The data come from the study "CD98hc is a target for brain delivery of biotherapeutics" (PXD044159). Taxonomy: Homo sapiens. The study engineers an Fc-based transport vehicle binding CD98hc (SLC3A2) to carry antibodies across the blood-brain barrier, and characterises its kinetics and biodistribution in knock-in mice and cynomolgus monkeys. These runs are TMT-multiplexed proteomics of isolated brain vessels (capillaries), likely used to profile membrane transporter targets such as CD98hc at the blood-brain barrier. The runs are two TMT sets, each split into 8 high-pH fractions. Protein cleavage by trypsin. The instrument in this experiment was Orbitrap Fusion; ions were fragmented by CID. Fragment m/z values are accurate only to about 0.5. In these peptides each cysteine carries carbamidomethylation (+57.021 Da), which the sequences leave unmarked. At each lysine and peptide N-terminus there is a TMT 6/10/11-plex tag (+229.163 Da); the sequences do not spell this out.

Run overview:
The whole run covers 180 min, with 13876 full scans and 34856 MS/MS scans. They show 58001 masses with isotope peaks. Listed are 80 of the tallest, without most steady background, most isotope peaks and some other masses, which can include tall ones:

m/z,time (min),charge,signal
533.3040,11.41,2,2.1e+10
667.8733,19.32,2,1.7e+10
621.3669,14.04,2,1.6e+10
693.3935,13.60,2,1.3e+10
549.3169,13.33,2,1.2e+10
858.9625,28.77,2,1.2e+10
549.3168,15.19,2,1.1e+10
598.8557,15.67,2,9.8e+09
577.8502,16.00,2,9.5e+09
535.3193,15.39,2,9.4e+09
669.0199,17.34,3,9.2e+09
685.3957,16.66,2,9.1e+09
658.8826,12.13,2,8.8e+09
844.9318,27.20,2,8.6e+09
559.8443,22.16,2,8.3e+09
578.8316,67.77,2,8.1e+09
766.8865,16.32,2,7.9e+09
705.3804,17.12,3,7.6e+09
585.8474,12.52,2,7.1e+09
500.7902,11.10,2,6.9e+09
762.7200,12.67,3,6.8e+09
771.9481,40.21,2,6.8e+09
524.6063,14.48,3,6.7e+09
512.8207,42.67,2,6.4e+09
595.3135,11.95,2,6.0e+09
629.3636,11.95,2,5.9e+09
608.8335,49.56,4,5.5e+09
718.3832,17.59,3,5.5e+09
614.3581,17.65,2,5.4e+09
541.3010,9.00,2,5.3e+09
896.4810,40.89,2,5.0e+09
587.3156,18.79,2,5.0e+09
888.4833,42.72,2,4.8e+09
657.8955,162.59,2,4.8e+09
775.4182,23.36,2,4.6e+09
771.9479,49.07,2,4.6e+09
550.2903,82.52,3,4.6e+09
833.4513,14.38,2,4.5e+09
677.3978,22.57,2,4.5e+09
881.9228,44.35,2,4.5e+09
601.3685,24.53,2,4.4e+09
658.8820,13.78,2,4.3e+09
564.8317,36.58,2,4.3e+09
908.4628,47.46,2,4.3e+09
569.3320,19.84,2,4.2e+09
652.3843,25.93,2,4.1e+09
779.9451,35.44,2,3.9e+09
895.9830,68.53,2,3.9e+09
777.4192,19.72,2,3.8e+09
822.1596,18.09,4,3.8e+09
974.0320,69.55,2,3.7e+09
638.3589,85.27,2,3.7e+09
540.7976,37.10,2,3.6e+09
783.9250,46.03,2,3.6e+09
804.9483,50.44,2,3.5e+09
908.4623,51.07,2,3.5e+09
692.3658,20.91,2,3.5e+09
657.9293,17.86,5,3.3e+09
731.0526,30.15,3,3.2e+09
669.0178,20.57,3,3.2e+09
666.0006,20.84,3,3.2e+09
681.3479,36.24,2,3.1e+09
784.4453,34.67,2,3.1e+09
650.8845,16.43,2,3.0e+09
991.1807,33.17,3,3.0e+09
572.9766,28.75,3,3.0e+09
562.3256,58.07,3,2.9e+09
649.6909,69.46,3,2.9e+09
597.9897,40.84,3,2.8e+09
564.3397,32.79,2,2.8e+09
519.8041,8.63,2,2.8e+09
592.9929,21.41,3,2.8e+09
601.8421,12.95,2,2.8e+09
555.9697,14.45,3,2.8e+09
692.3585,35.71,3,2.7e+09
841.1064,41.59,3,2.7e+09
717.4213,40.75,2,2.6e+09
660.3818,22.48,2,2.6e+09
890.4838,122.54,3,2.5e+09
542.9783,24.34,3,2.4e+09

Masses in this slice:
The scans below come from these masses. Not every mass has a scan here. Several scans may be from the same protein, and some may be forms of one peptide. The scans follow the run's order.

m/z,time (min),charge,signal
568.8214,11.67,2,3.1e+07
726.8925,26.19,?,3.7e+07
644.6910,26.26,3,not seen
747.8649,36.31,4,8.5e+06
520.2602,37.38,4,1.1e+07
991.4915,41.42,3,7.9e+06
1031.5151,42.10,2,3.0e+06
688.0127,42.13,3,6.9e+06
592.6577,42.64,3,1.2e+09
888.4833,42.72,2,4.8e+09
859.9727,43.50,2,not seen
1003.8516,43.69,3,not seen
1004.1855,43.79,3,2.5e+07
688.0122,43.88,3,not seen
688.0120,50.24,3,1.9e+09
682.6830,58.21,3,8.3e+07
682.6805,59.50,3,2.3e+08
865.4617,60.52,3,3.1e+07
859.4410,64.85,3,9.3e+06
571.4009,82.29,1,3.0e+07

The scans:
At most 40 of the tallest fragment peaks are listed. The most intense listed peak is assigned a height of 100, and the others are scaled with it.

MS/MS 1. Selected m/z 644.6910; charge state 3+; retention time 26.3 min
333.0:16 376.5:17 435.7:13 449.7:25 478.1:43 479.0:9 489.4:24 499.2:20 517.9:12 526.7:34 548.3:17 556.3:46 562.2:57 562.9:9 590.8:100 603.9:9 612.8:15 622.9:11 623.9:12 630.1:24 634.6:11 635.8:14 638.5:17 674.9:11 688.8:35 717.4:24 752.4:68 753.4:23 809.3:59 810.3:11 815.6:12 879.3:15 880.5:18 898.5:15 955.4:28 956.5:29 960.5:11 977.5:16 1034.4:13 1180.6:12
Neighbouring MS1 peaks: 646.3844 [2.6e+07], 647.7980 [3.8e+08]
Fragment assignments:
- y5, 499.2
- y6, 556.3
- y8, 752.4
- y9, 809.3
- y10, 880.5
- y11, 977.5
- y11^2+, 489.4
- y12, 1034.4
- b7, 898.5
- b7^2+, 449.7
- b8, 955.4
- b8^2+, 478.1
- b9^2+, 526.7
- b10^2+, 562.2
- b11, 1180.6
- b11^2+, 590.8
- b13^2+, 688.8
- b14^2+, 717.4
- b16^2+, 815.6
- y11-17, 960.5
- y12^2+ or b9-18^2+, 517.9
- y8 isotope, 753.4
- y9 isotope, 810.3
Rank 1: RGETGPAGPAGPVGPVGAR
Confidence in the match: 0.99

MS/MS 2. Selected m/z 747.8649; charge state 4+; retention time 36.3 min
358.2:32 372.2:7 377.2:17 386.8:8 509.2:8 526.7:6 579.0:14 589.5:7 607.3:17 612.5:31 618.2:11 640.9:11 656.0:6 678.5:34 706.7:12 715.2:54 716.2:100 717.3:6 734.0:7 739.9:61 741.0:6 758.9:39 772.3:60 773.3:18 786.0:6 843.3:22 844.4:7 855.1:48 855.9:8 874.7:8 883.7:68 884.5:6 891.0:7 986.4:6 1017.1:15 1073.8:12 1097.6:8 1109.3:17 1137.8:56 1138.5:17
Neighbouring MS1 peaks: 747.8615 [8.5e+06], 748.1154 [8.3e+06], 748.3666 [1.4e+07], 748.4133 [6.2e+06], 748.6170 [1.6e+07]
Fragment assignments:
- y6, 618.2
- y7, 715.2
- y8, 772.3
- y8^2+, 386.8
- y9, 843.3
- y13^2+, 612.5
- y14^2+, 640.9
- b1, 358.2
- b10^2+, 579.0
- b11^2+, 607.3
- b12^2+, 656.0
- b16^2+, 855.1
- b17^2+, 883.7
- b20^2+, 1017.1
- b21^2+, 1073.8
- b22^2+, 1109.3
- b23^2+, 1137.8
- b10-18, 1138.5
- b17-18^2+, 874.7
- y22^3+ or y15^2+, 706.7
- y8 isotope, 773.3
- y9 isotope, 844.4
Rank 1: QGPSGASGERGPP(+15.99)GPMGPP(+15.99)GLAGPP(+15.99)GESGR
Confidence in the match: 0.30

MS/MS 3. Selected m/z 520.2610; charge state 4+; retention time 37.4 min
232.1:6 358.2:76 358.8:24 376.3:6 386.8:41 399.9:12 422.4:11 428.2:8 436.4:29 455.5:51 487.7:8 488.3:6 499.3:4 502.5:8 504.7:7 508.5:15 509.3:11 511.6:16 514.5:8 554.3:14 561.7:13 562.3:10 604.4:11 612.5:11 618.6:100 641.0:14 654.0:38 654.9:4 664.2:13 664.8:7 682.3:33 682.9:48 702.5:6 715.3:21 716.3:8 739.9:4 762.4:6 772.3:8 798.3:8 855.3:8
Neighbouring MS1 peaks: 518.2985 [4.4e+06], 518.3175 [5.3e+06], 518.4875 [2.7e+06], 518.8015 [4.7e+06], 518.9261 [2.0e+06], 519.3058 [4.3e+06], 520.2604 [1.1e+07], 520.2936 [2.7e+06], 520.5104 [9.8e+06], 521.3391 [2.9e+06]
Fragment assignments:
- y2, 232.1
- y7, 715.3
- y7^2+, 358.2
- y8, 772.3
- y8^2+, 386.8
- y9^2+, 422.4
- y13^2+, 612.5
- y14^2+, 641.0
- b4, 554.3
- b6, 798.3
- b6^2+, 399.9
- b7, 855.3
- b10^2+, 561.7
- b11^2+, 618.6
- b12^2+, 654.0
- b13^2+, 682.3
- y5-17, 488.3
- y7 isotope, 716.3
Rank 1: GPP(+15.99)GPM(+15.99)GPP(+15.99)GLAGPP(+15.99)GESGR
Confidence in the match: 0.20
Runners-up: GPP(+15.99)GP(+15.99)MGPP(+15.99)GLAGPP(+15.99)GESGR (0.15)
These differ only in where the modification sits.

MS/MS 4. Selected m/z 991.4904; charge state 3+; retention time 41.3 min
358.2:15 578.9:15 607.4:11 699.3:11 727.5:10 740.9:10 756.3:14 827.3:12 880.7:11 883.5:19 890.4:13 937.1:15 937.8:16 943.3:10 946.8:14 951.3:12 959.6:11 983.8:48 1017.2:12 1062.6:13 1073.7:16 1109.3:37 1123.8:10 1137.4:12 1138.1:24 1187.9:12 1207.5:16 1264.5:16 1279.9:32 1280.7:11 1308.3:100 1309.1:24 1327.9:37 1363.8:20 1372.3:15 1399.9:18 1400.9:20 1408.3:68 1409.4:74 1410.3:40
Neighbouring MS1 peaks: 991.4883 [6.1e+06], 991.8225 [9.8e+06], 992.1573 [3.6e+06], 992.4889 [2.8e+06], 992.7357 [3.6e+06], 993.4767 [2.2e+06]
Fragment assignments:
- y7, 699.3
- y8, 756.3
- y9, 827.3
- y13, 1207.5
- y14, 1264.5
- y19^2+, 880.7
- y24^2+, 1123.8
- y26^2+, 1187.9
- y28^2+, 1279.9
- y29^2+, 1308.3
- b1, 358.2
- b6, 727.5
- b10^2+, 578.9
- b11^2+, 607.4
- b14^2+, 740.9
- b17^2+, 883.5
- b20^2+, 1017.2
- b21^2+, 1073.7
- b22^2+, 1109.3
- b23^2+, 1137.4
- b27^2+, 1327.9
- b29^2+, 1399.9
Rank 1: QGPSGASGERGPP(+15.99)GPMGPP(+15.99)GLAGPPGESGR
Confidence in the match: 0.60

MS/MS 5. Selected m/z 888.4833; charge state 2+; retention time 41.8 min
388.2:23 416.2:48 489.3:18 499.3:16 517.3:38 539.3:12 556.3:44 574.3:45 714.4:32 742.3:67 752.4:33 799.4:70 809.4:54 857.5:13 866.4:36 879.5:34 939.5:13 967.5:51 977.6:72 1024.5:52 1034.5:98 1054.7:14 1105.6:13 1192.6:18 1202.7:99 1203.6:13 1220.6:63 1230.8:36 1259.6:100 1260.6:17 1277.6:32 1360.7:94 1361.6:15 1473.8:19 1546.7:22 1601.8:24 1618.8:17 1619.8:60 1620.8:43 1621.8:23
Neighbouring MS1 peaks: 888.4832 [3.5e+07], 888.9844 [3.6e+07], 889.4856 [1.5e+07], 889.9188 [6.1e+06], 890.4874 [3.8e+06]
Compared with scan 1, the neutral mass is about 156.10 Da lighter. Recurring here: that scan's y6, y8, y9, y11 and y12. Moved by the same mass: scan 1's b7 to 742.3 (b6 here), b8 to 799.4 (b7 here), b11 to 1024.5 (b10 here).
Fragment assignments:
- y6, 556.3
- y8, 752.4
- y9, 809.4
- y11, 977.6
- y12, 1034.5
- y13, 1105.6
- y14, 1202.7
- y15, 1259.6
- y16, 1360.7
- b2, 416.2
- b3, 517.3
- b4, 574.3
- b6, 742.3
- b7, 799.4
- b9, 967.5
- b10, 1024.5
- b12, 1220.6
- b13, 1277.6
- b15, 1473.8
- b17, 1601.8
- y6-17, 539.3
- a2, 388.2
- a3, 489.3
- a6, 714.4
- a9, 939.5
- a12, 1192.6
- y5 or b3-18, 499.3
- parent-18^2+, 879.5
- y14 isotope, 1203.6
- y15 isotope, 1260.6
- y16 isotope, 1361.6
Rank 1: GETGPAGPAGPVGPVGAR
Confidence in the match: 0.99

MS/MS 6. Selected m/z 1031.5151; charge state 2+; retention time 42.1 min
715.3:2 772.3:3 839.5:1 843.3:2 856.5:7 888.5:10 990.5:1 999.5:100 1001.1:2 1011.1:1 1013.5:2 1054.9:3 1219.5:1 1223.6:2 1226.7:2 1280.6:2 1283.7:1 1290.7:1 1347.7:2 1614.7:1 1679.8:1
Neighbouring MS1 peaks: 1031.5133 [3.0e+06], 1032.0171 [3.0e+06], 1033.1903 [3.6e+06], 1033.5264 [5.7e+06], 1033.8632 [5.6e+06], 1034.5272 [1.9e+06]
Fragment assignments:
- y7, 715.3
- y8, 772.3
- y9, 843.3
- y13, 1223.6
- y19^2+, 888.5
- b12, 1290.7
- b13, 1347.7
- b16, 1614.7
Rank 1: GPP(+15.99)GPMGPP(+15.99)GLAGPP(+15.99)GESGR
Confidence in the match: 0.25
Runners-up: GPPGPM(+15.99)GPP(+15.99)GLAGPP(+15.99)GESGR (0.05)
These differ only in where the modification sits.

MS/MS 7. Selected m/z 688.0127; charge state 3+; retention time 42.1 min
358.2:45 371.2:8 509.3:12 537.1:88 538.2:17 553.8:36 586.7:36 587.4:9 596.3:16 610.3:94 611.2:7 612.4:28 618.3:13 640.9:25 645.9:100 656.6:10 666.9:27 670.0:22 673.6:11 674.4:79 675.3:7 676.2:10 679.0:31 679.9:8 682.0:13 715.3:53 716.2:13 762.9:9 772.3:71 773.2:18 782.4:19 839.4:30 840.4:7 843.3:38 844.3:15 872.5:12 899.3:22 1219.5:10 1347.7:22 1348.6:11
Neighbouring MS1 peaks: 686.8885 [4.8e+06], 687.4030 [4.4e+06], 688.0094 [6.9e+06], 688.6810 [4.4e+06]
Fragment assignments:
- y7, 715.3
- y7^2+, 358.2
- y8, 772.3
- y9, 843.3
- y13^2+, 612.4
- y14^2+, 640.9
- y16^2+, 762.9
- b6, 782.4
- b7, 839.4
- b10^2+, 553.8
- b11, 1219.5
- b11^2+, 610.3
- b12^2+, 645.9
- b13, 1347.7
- b13^2+, 674.4
- b17^2+, 872.5
- y6 or b5-17, 618.3
- parent-18^3+, 682.0
- y7 isotope, 716.2
- y8 isotope, 773.2
- y9 isotope, 844.3
- b13 isotope, 1348.6
Rank 1: GPPGPM(+15.99)GPP(+15.99)GLAGPP(+15.99)GESGR
Confidence in the match: 0.15
Runners-up: GPPGP(+15.99)MGPP(+15.99)GLAGPP(+15.99)GESGR (0.15); GPP(+15.99)GPMGPP(+15.99)GLAGPP(+15.99)GESGR (0.05)
These differ only in where the modification sits.

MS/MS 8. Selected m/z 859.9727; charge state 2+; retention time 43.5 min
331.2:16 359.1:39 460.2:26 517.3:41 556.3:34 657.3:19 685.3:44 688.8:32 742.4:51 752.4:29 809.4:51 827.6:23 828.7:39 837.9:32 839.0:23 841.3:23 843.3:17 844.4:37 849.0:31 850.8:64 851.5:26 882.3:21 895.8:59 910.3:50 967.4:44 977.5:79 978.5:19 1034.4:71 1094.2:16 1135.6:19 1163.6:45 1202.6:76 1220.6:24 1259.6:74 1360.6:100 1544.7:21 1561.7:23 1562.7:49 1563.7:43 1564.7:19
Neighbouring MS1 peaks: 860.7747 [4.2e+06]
Compared with scan 5, this peptide measures about 57.02 Da lighter. Shared peaks include scan 5's y6, y8, y9, y11, y12, y14, y15 and y16. Shifted by that mass: that scan's b2 to 359.1 (b1 here), b3 to 460.2 (b2 here), b4 to 517.3 (b3 here), b6 to 685.3 (b5 here), b7 to 742.4 (b6 here).
Fragment assignments:
- y6, 556.3
- y8, 752.4
- y9, 809.4
- y11, 977.5
- y12, 1034.4
- y14, 1202.6
- y15, 1259.6
- y16, 1360.6
- b1, 359.1
- b2, 460.2
- b3, 517.3
- b5, 685.3
- b6, 742.4
- b8, 910.3
- b9, 967.4
- b11, 1163.6
- b12, 1220.6
- b16, 1544.7
- a1, 331.2
- a5, 657.3
- a11, 1135.6
- parent-18^2+, 850.8
- y11 isotope, 978.5
Rank 1: ETGPAGPAGPVGPVGAR
Confidence in the match: 0.99

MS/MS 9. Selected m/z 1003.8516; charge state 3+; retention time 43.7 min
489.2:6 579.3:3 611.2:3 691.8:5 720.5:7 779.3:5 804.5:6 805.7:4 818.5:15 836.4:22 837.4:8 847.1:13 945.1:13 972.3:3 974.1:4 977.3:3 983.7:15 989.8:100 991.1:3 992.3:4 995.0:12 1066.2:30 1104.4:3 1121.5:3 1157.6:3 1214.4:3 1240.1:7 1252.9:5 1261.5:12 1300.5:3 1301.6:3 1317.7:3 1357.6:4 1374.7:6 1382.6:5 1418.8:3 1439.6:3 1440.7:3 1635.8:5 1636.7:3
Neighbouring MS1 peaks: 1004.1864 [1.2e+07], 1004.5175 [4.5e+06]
Fragment assignments:
- y6, 611.2
- y8, 779.3
- y9, 836.4
- y12, 1121.5
- y14, 1317.7
- y15, 1374.7
- y28^2+, 1261.5
- b3, 489.2
- b10, 1157.6
- b10^2+, 579.3
- b11, 1214.4
- b13, 1382.6
- b13^2+, 691.8
- b14, 1439.6
- b14^2+, 720.5
- b16, 1635.8
- b16^2+, 818.5
- b17^2+, 847.1
- b19^2+, 945.1
- y12-17, 1104.4
- y14-17, 1300.5
- y15-17, 1357.6
- b8-17, 972.3
- y9 isotope, 837.4
- b14 isotope, 1440.7
- b16 isotope, 1636.7
Rank 1: SGDRGETGPAGPAGPVGPVGAR(+0.98)GPAGPQGPR
Confidence in the match: 0.40

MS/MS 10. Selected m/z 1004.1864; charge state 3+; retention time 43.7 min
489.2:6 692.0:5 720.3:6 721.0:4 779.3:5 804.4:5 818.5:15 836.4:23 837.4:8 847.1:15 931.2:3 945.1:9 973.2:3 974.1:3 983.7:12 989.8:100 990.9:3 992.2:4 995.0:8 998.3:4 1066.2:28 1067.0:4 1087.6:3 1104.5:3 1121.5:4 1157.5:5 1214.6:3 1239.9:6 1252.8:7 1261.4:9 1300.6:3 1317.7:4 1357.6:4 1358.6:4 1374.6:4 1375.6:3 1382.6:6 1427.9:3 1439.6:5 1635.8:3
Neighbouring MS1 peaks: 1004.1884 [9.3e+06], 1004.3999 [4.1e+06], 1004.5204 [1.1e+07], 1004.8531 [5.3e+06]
Fragment assignments:
- y12, 1121.5
- y14, 1317.7
- y15, 1374.6
- y28^2+, 1261.4
- b3, 489.2
- b10, 1157.5
- b11, 1214.6
- b13, 1382.6
- b13^2+, 692.0
- b14, 1439.6
- b14^2+, 720.3
- b16, 1635.8
- b16^2+, 818.5
- b17^2+, 847.1
- b19^2+, 945.1
- y12-17, 1104.5
- y14-17, 1300.6
- y15-17, 1357.6
- y15-17 isotope, 1358.6
- y15 isotope, 1375.6
Rank 1: SGDRGETGPAGPAGPVGPVGARGPAGPQ(+0.98)GPR isolated at M+1
Confidence in the match: 0.90

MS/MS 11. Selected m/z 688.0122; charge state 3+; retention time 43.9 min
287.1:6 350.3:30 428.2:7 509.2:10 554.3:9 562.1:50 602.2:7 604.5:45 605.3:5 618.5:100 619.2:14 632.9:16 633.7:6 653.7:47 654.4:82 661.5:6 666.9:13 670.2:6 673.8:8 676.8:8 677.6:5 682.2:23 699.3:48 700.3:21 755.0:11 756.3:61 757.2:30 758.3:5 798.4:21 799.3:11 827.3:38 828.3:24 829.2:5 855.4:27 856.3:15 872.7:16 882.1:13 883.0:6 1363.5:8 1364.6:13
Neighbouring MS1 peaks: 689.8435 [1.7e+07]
Fragment assignments:
- y6, 602.2
- y7, 699.3
- y7^2+, 350.3
- y8, 756.3
- y9, 827.3
- y13^2+, 604.5
- y14^2+, 632.9
- y16^2+, 755.0
- b1, 287.1
- b4, 554.3
- b6, 798.4
- b7, 855.4
- b7^2+, 428.2
- b10^2+, 562.1
- b11^2+, 618.5
- b12^2+, 653.7
- b13, 1363.5
- b17^2+, 872.7
- y7 isotope, 700.3
- y8 isotope, 757.2
- b6 isotope, 799.3
- y9 isotope, 828.3
- b7 isotope, 856.3
Rank 1: GPP(+15.99)GP(+15.99)MGPP(+15.99)GLAGPPGESGR
Confidence in the match: 0.15
Runners-up: GPP(+15.99)GPM(+15.99)GPP(+15.99)GLAGPPGESGR (0.15)
These differ only in where the modification sits.

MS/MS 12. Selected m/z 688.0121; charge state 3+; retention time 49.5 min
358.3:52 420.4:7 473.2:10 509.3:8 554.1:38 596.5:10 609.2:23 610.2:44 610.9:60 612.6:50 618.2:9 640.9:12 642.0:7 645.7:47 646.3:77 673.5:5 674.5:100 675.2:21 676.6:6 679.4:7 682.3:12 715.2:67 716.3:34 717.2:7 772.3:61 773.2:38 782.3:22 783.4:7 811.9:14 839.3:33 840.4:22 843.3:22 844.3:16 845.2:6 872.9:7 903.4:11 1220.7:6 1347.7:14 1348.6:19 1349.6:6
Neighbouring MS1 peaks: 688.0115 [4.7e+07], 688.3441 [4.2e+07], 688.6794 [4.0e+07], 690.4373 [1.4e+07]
Fragment assignments:
- y6, 618.2
- y7, 715.2
- y7^2+, 358.3
- y8, 772.3
- y9, 843.3
- y13^2+, 612.6
- y14^2+, 640.9
- b6, 782.3
- b7, 839.3
- b7^2+, 420.4
- b11^2+, 610.2
- b12^2+, 646.3
- b13, 1347.7
- b13^2+, 674.5
- b17^2+, 872.9
- parent-18^3+, 682.3
- y7 isotope, 716.3
- y8 isotope, 773.2
- b7 isotope, 840.4
Rank 1: GPP(+15.99)GPMGPP(+15.99)GLAGPP(+15.99)GESGR
Confidence in the match: 0.30

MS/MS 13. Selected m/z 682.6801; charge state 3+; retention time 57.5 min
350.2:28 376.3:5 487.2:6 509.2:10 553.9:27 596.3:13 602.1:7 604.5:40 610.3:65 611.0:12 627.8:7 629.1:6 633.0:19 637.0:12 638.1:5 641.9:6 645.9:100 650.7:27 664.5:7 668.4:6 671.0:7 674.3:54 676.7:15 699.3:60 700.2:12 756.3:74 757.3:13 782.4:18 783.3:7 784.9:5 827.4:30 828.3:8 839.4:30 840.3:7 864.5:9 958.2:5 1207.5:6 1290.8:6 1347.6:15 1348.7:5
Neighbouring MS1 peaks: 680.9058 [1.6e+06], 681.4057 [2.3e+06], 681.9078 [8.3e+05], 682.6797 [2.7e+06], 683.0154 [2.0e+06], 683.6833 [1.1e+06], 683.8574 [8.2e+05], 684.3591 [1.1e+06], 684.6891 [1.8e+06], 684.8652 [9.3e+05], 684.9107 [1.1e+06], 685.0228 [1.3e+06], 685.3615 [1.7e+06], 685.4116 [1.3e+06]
Fragment assignments:
- y7, 699.3
- y7^2+, 350.2
- y8, 756.3
- y9, 827.4
- y13, 1207.5
- y13^2+, 604.5
- y14^2+, 633.0
- b6, 782.4
- b7, 839.4
- b10^2+, 553.9
- b11^2+, 610.3
- b12, 1290.8
- b12^2+, 645.9
- b13, 1347.6
- b13^2+, 674.3
- b17^2+, 864.5
- y5-18, 487.2
- b12-18^2+, 637.0
- parent-18^3+, 676.7
- y7 isotope, 700.2
- y8 isotope, 757.3
- b6 isotope, 783.3
- y9 isotope, 828.3
- b7 isotope, 840.3
- b13 isotope, 1348.7
Rank 1: GPP(+15.99)GPMGPP(+15.99)GLAGPPGESGR
Confidence in the match: 0.25
Runners-up: GPPGPM(+15.99)GPP(+15.99)GLAGPPGESGR (0.05); GPPGP(+15.99)MGPP(+15.99)GLAGPPGESGR (0.05)
These differ only in where the modification sits.

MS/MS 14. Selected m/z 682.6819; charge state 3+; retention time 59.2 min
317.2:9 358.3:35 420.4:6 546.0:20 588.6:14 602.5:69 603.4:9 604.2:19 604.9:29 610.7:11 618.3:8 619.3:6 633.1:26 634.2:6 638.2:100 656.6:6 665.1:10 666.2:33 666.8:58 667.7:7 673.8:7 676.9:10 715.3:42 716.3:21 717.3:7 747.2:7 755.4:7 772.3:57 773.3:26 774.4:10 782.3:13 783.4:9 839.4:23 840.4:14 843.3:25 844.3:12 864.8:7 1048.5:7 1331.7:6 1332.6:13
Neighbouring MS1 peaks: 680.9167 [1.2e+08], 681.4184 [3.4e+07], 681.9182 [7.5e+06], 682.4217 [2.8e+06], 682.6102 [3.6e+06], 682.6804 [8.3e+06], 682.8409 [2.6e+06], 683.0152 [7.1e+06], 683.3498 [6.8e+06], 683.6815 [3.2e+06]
Fragment assignments:
- y6, 618.3
- y7, 715.3
- y7^2+, 358.3
- y8, 772.3
- y9, 843.3
- y13^2+, 604.2
- y14^2+, 633.1
- y16^2+, 747.2
- b6, 782.3
- b7, 839.4
- b7^2+, 420.4
- b10^2+, 546.0
- b11^2+, 602.5
- b12^2+, 638.2
- b13, 1331.7
- b13^2+, 666.8
- y8-17, 755.4
- parent-18^3+, 676.9
- y7 isotope, 716.3
- y8 isotope, 773.3
- b7 isotope, 840.4
- y9 isotope, 844.3
Rank 1: GPP(+15.99)GPMGPPGLAGPP(+15.99)GESGR
Confidence in the match: 0.30

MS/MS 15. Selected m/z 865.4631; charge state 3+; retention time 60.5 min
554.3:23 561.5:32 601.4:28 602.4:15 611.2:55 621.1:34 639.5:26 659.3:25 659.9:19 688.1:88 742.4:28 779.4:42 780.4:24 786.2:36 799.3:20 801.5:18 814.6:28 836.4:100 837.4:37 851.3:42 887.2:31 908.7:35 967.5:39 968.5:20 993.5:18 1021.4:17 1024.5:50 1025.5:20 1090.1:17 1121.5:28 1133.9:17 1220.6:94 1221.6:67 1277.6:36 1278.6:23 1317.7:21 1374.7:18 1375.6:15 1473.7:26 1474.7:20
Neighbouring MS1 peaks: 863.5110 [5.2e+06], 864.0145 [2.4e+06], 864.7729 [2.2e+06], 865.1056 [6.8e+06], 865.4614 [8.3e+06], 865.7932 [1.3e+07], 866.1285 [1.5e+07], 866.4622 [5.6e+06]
Against scan 5, this peptide measures about 818.42 Da heavier. Recurring here: scan 5's b6, b7, b9, b10 and b13.
Fragment assignments:
- y5, 554.3
- y6, 611.2
- y8, 779.4
- y9, 836.4
- y10, 993.5
- y14, 1317.7
- y14^2+, 659.3
- y17^2+, 786.2
- y18^2+, 814.6
- y25^2+, 1090.1
- b6, 742.4
- b7, 799.3
- b9, 967.5
- b10, 1024.5
- b13, 1277.6
- b13^2+, 639.5
- b17^2+, 801.5
- b19^2+, 908.7
- b22^2+, 1021.4
- b24^2+, 1133.9
- y12^2+ or b11^2+, 561.5
- y15^2+ or b14^2+, 688.1
- y12 or b11, 1121.5
- y13 or b12, 1220.6
- y15 or b14, 1374.7
- y16 or b15, 1473.7
- y8 isotope, 780.4
- y9 isotope, 837.4
- b9 isotope, 968.5
- b10 isotope, 1025.5
- b13 isotope, 1278.6
Rank 1: GETGPAGPAGPVGPVGAR(+0.98)GPAGPQGPR
Confidence in the match: 0.90

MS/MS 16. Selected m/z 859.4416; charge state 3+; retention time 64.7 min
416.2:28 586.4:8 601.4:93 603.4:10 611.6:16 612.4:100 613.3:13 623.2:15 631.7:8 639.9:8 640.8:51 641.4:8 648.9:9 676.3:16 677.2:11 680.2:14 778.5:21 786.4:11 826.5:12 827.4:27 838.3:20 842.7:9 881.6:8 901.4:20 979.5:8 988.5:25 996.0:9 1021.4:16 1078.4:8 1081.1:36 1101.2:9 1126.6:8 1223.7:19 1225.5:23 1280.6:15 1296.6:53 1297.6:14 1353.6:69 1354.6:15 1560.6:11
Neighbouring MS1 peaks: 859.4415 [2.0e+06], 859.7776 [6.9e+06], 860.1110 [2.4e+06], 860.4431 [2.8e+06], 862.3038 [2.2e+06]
Fragment assignments:
- y4, 601.4
- y6, 786.4
- y7, 901.4
- y10, 1126.6
- y11, 1223.7
- y11^2+, 612.4
- y12, 1280.6
- y12^2+, 640.8
- y13^2+, 676.3
- y15^2+, 778.5
- y20^2+, 996.0
- y22^2+, 1081.1
- b2, 416.2
- b4, 586.4
- b9, 1021.4
- b10, 1078.4
- b11, 1225.5
- b12, 1296.6
- b12^2+, 648.9
- b13, 1353.6
- b17^2+, 838.3
- b20^2+, 988.5
- b23^2+, 1101.2
- b12-18^2+, 639.9
- b20-18^2+, 979.5
- b12 isotope, 1297.6
- b13 isotope, 1354.6
Rank 1: GEP(+15.99)GPP(+15.99)GPAGFAGPPGADGQPGAK
Confidence in the match: 0.35

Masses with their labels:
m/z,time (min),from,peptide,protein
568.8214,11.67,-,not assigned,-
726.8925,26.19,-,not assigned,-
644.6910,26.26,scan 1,RGETGPAGPAGPVGPVGAR,COL1A1
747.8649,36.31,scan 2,QGPSGASGERGPP(+15.99)GPMGPP(+15.99)GLAGPP(+15.99)GESGR (only a guess),"COL1A1, if the peptide is right"
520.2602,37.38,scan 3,GPP(+15.99)GPM(+15.99)GPP(+15.99)GLAGPP(+15.99)GESGR (only a guess),"COL1A1, if the peptide is right"
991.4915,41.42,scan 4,QGPSGASGERGPP(+15.99)GPMGPP(+15.99)GLAGPPGESGR (uncertain),"COL1A1, if the peptide is right"
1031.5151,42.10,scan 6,GPP(+15.99)GPMGPP(+15.99)GLAGPP(+15.99)GESGR (only a guess),"COL1A1, if the peptide is right"
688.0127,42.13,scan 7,GPPGPM(+15.99)GPP(+15.99)GLAGPP(+15.99)GESGR (only a guess),"COL1A1, if the peptide is right"
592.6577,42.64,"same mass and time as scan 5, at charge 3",GETGPAGPAGPVGPVGAR,COL1A1
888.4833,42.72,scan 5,GETGPAGPAGPVGPVGAR,COL1A1
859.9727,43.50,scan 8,ETGPAGPAGPVGPVGAR,COL1A1
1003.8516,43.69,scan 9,SGDRGETGPAGPAGPVGPVGAR(+0.98)GPAGPQGPR (only a guess),"COL1A1, if the peptide is right"
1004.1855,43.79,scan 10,SGDRGETGPAGPAGPVGPVGARGPAGPQ(+0.98)GPR isolated at M+1,COL1A1
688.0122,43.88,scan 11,GPP(+15.99)GP(+15.99)MGPP(+15.99)GLAGPPGESGR (only a guess),"COL1A1, if the peptide is right"
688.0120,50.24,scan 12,GPP(+15.99)GPMGPP(+15.99)GLAGPP(+15.99)GESGR (only a guess),"COL1A1, if the peptide is right"
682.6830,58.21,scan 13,GPP(+15.99)GPMGPP(+15.99)GLAGPPGESGR (only a guess),"COL1A1, if the peptide is right"
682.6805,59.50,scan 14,GPP(+15.99)GPMGPPGLAGPP(+15.99)GESGR (only a guess),"COL1A1, if the peptide is right"
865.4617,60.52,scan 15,GETGPAGPAGPVGPVGAR(+0.98)GPAGPQGPR,COL1A1
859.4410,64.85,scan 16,GEP(+15.99)GPP(+15.99)GPAGFAGPPGADGQPGAK (only a guess),"COL1A1, if the peptide is right"
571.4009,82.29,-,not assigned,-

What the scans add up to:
- Scans 1, 5, 8, 10 and 15: 5 peptides of Collagen alpha-1(I) chain (COL1A1, P02452). These scans cover residues 1063-1093 of its 1464 residues. Scans 2, 3, 4, 6, 7, 9, 11, 12, 13, 14 and 16 may belong here too.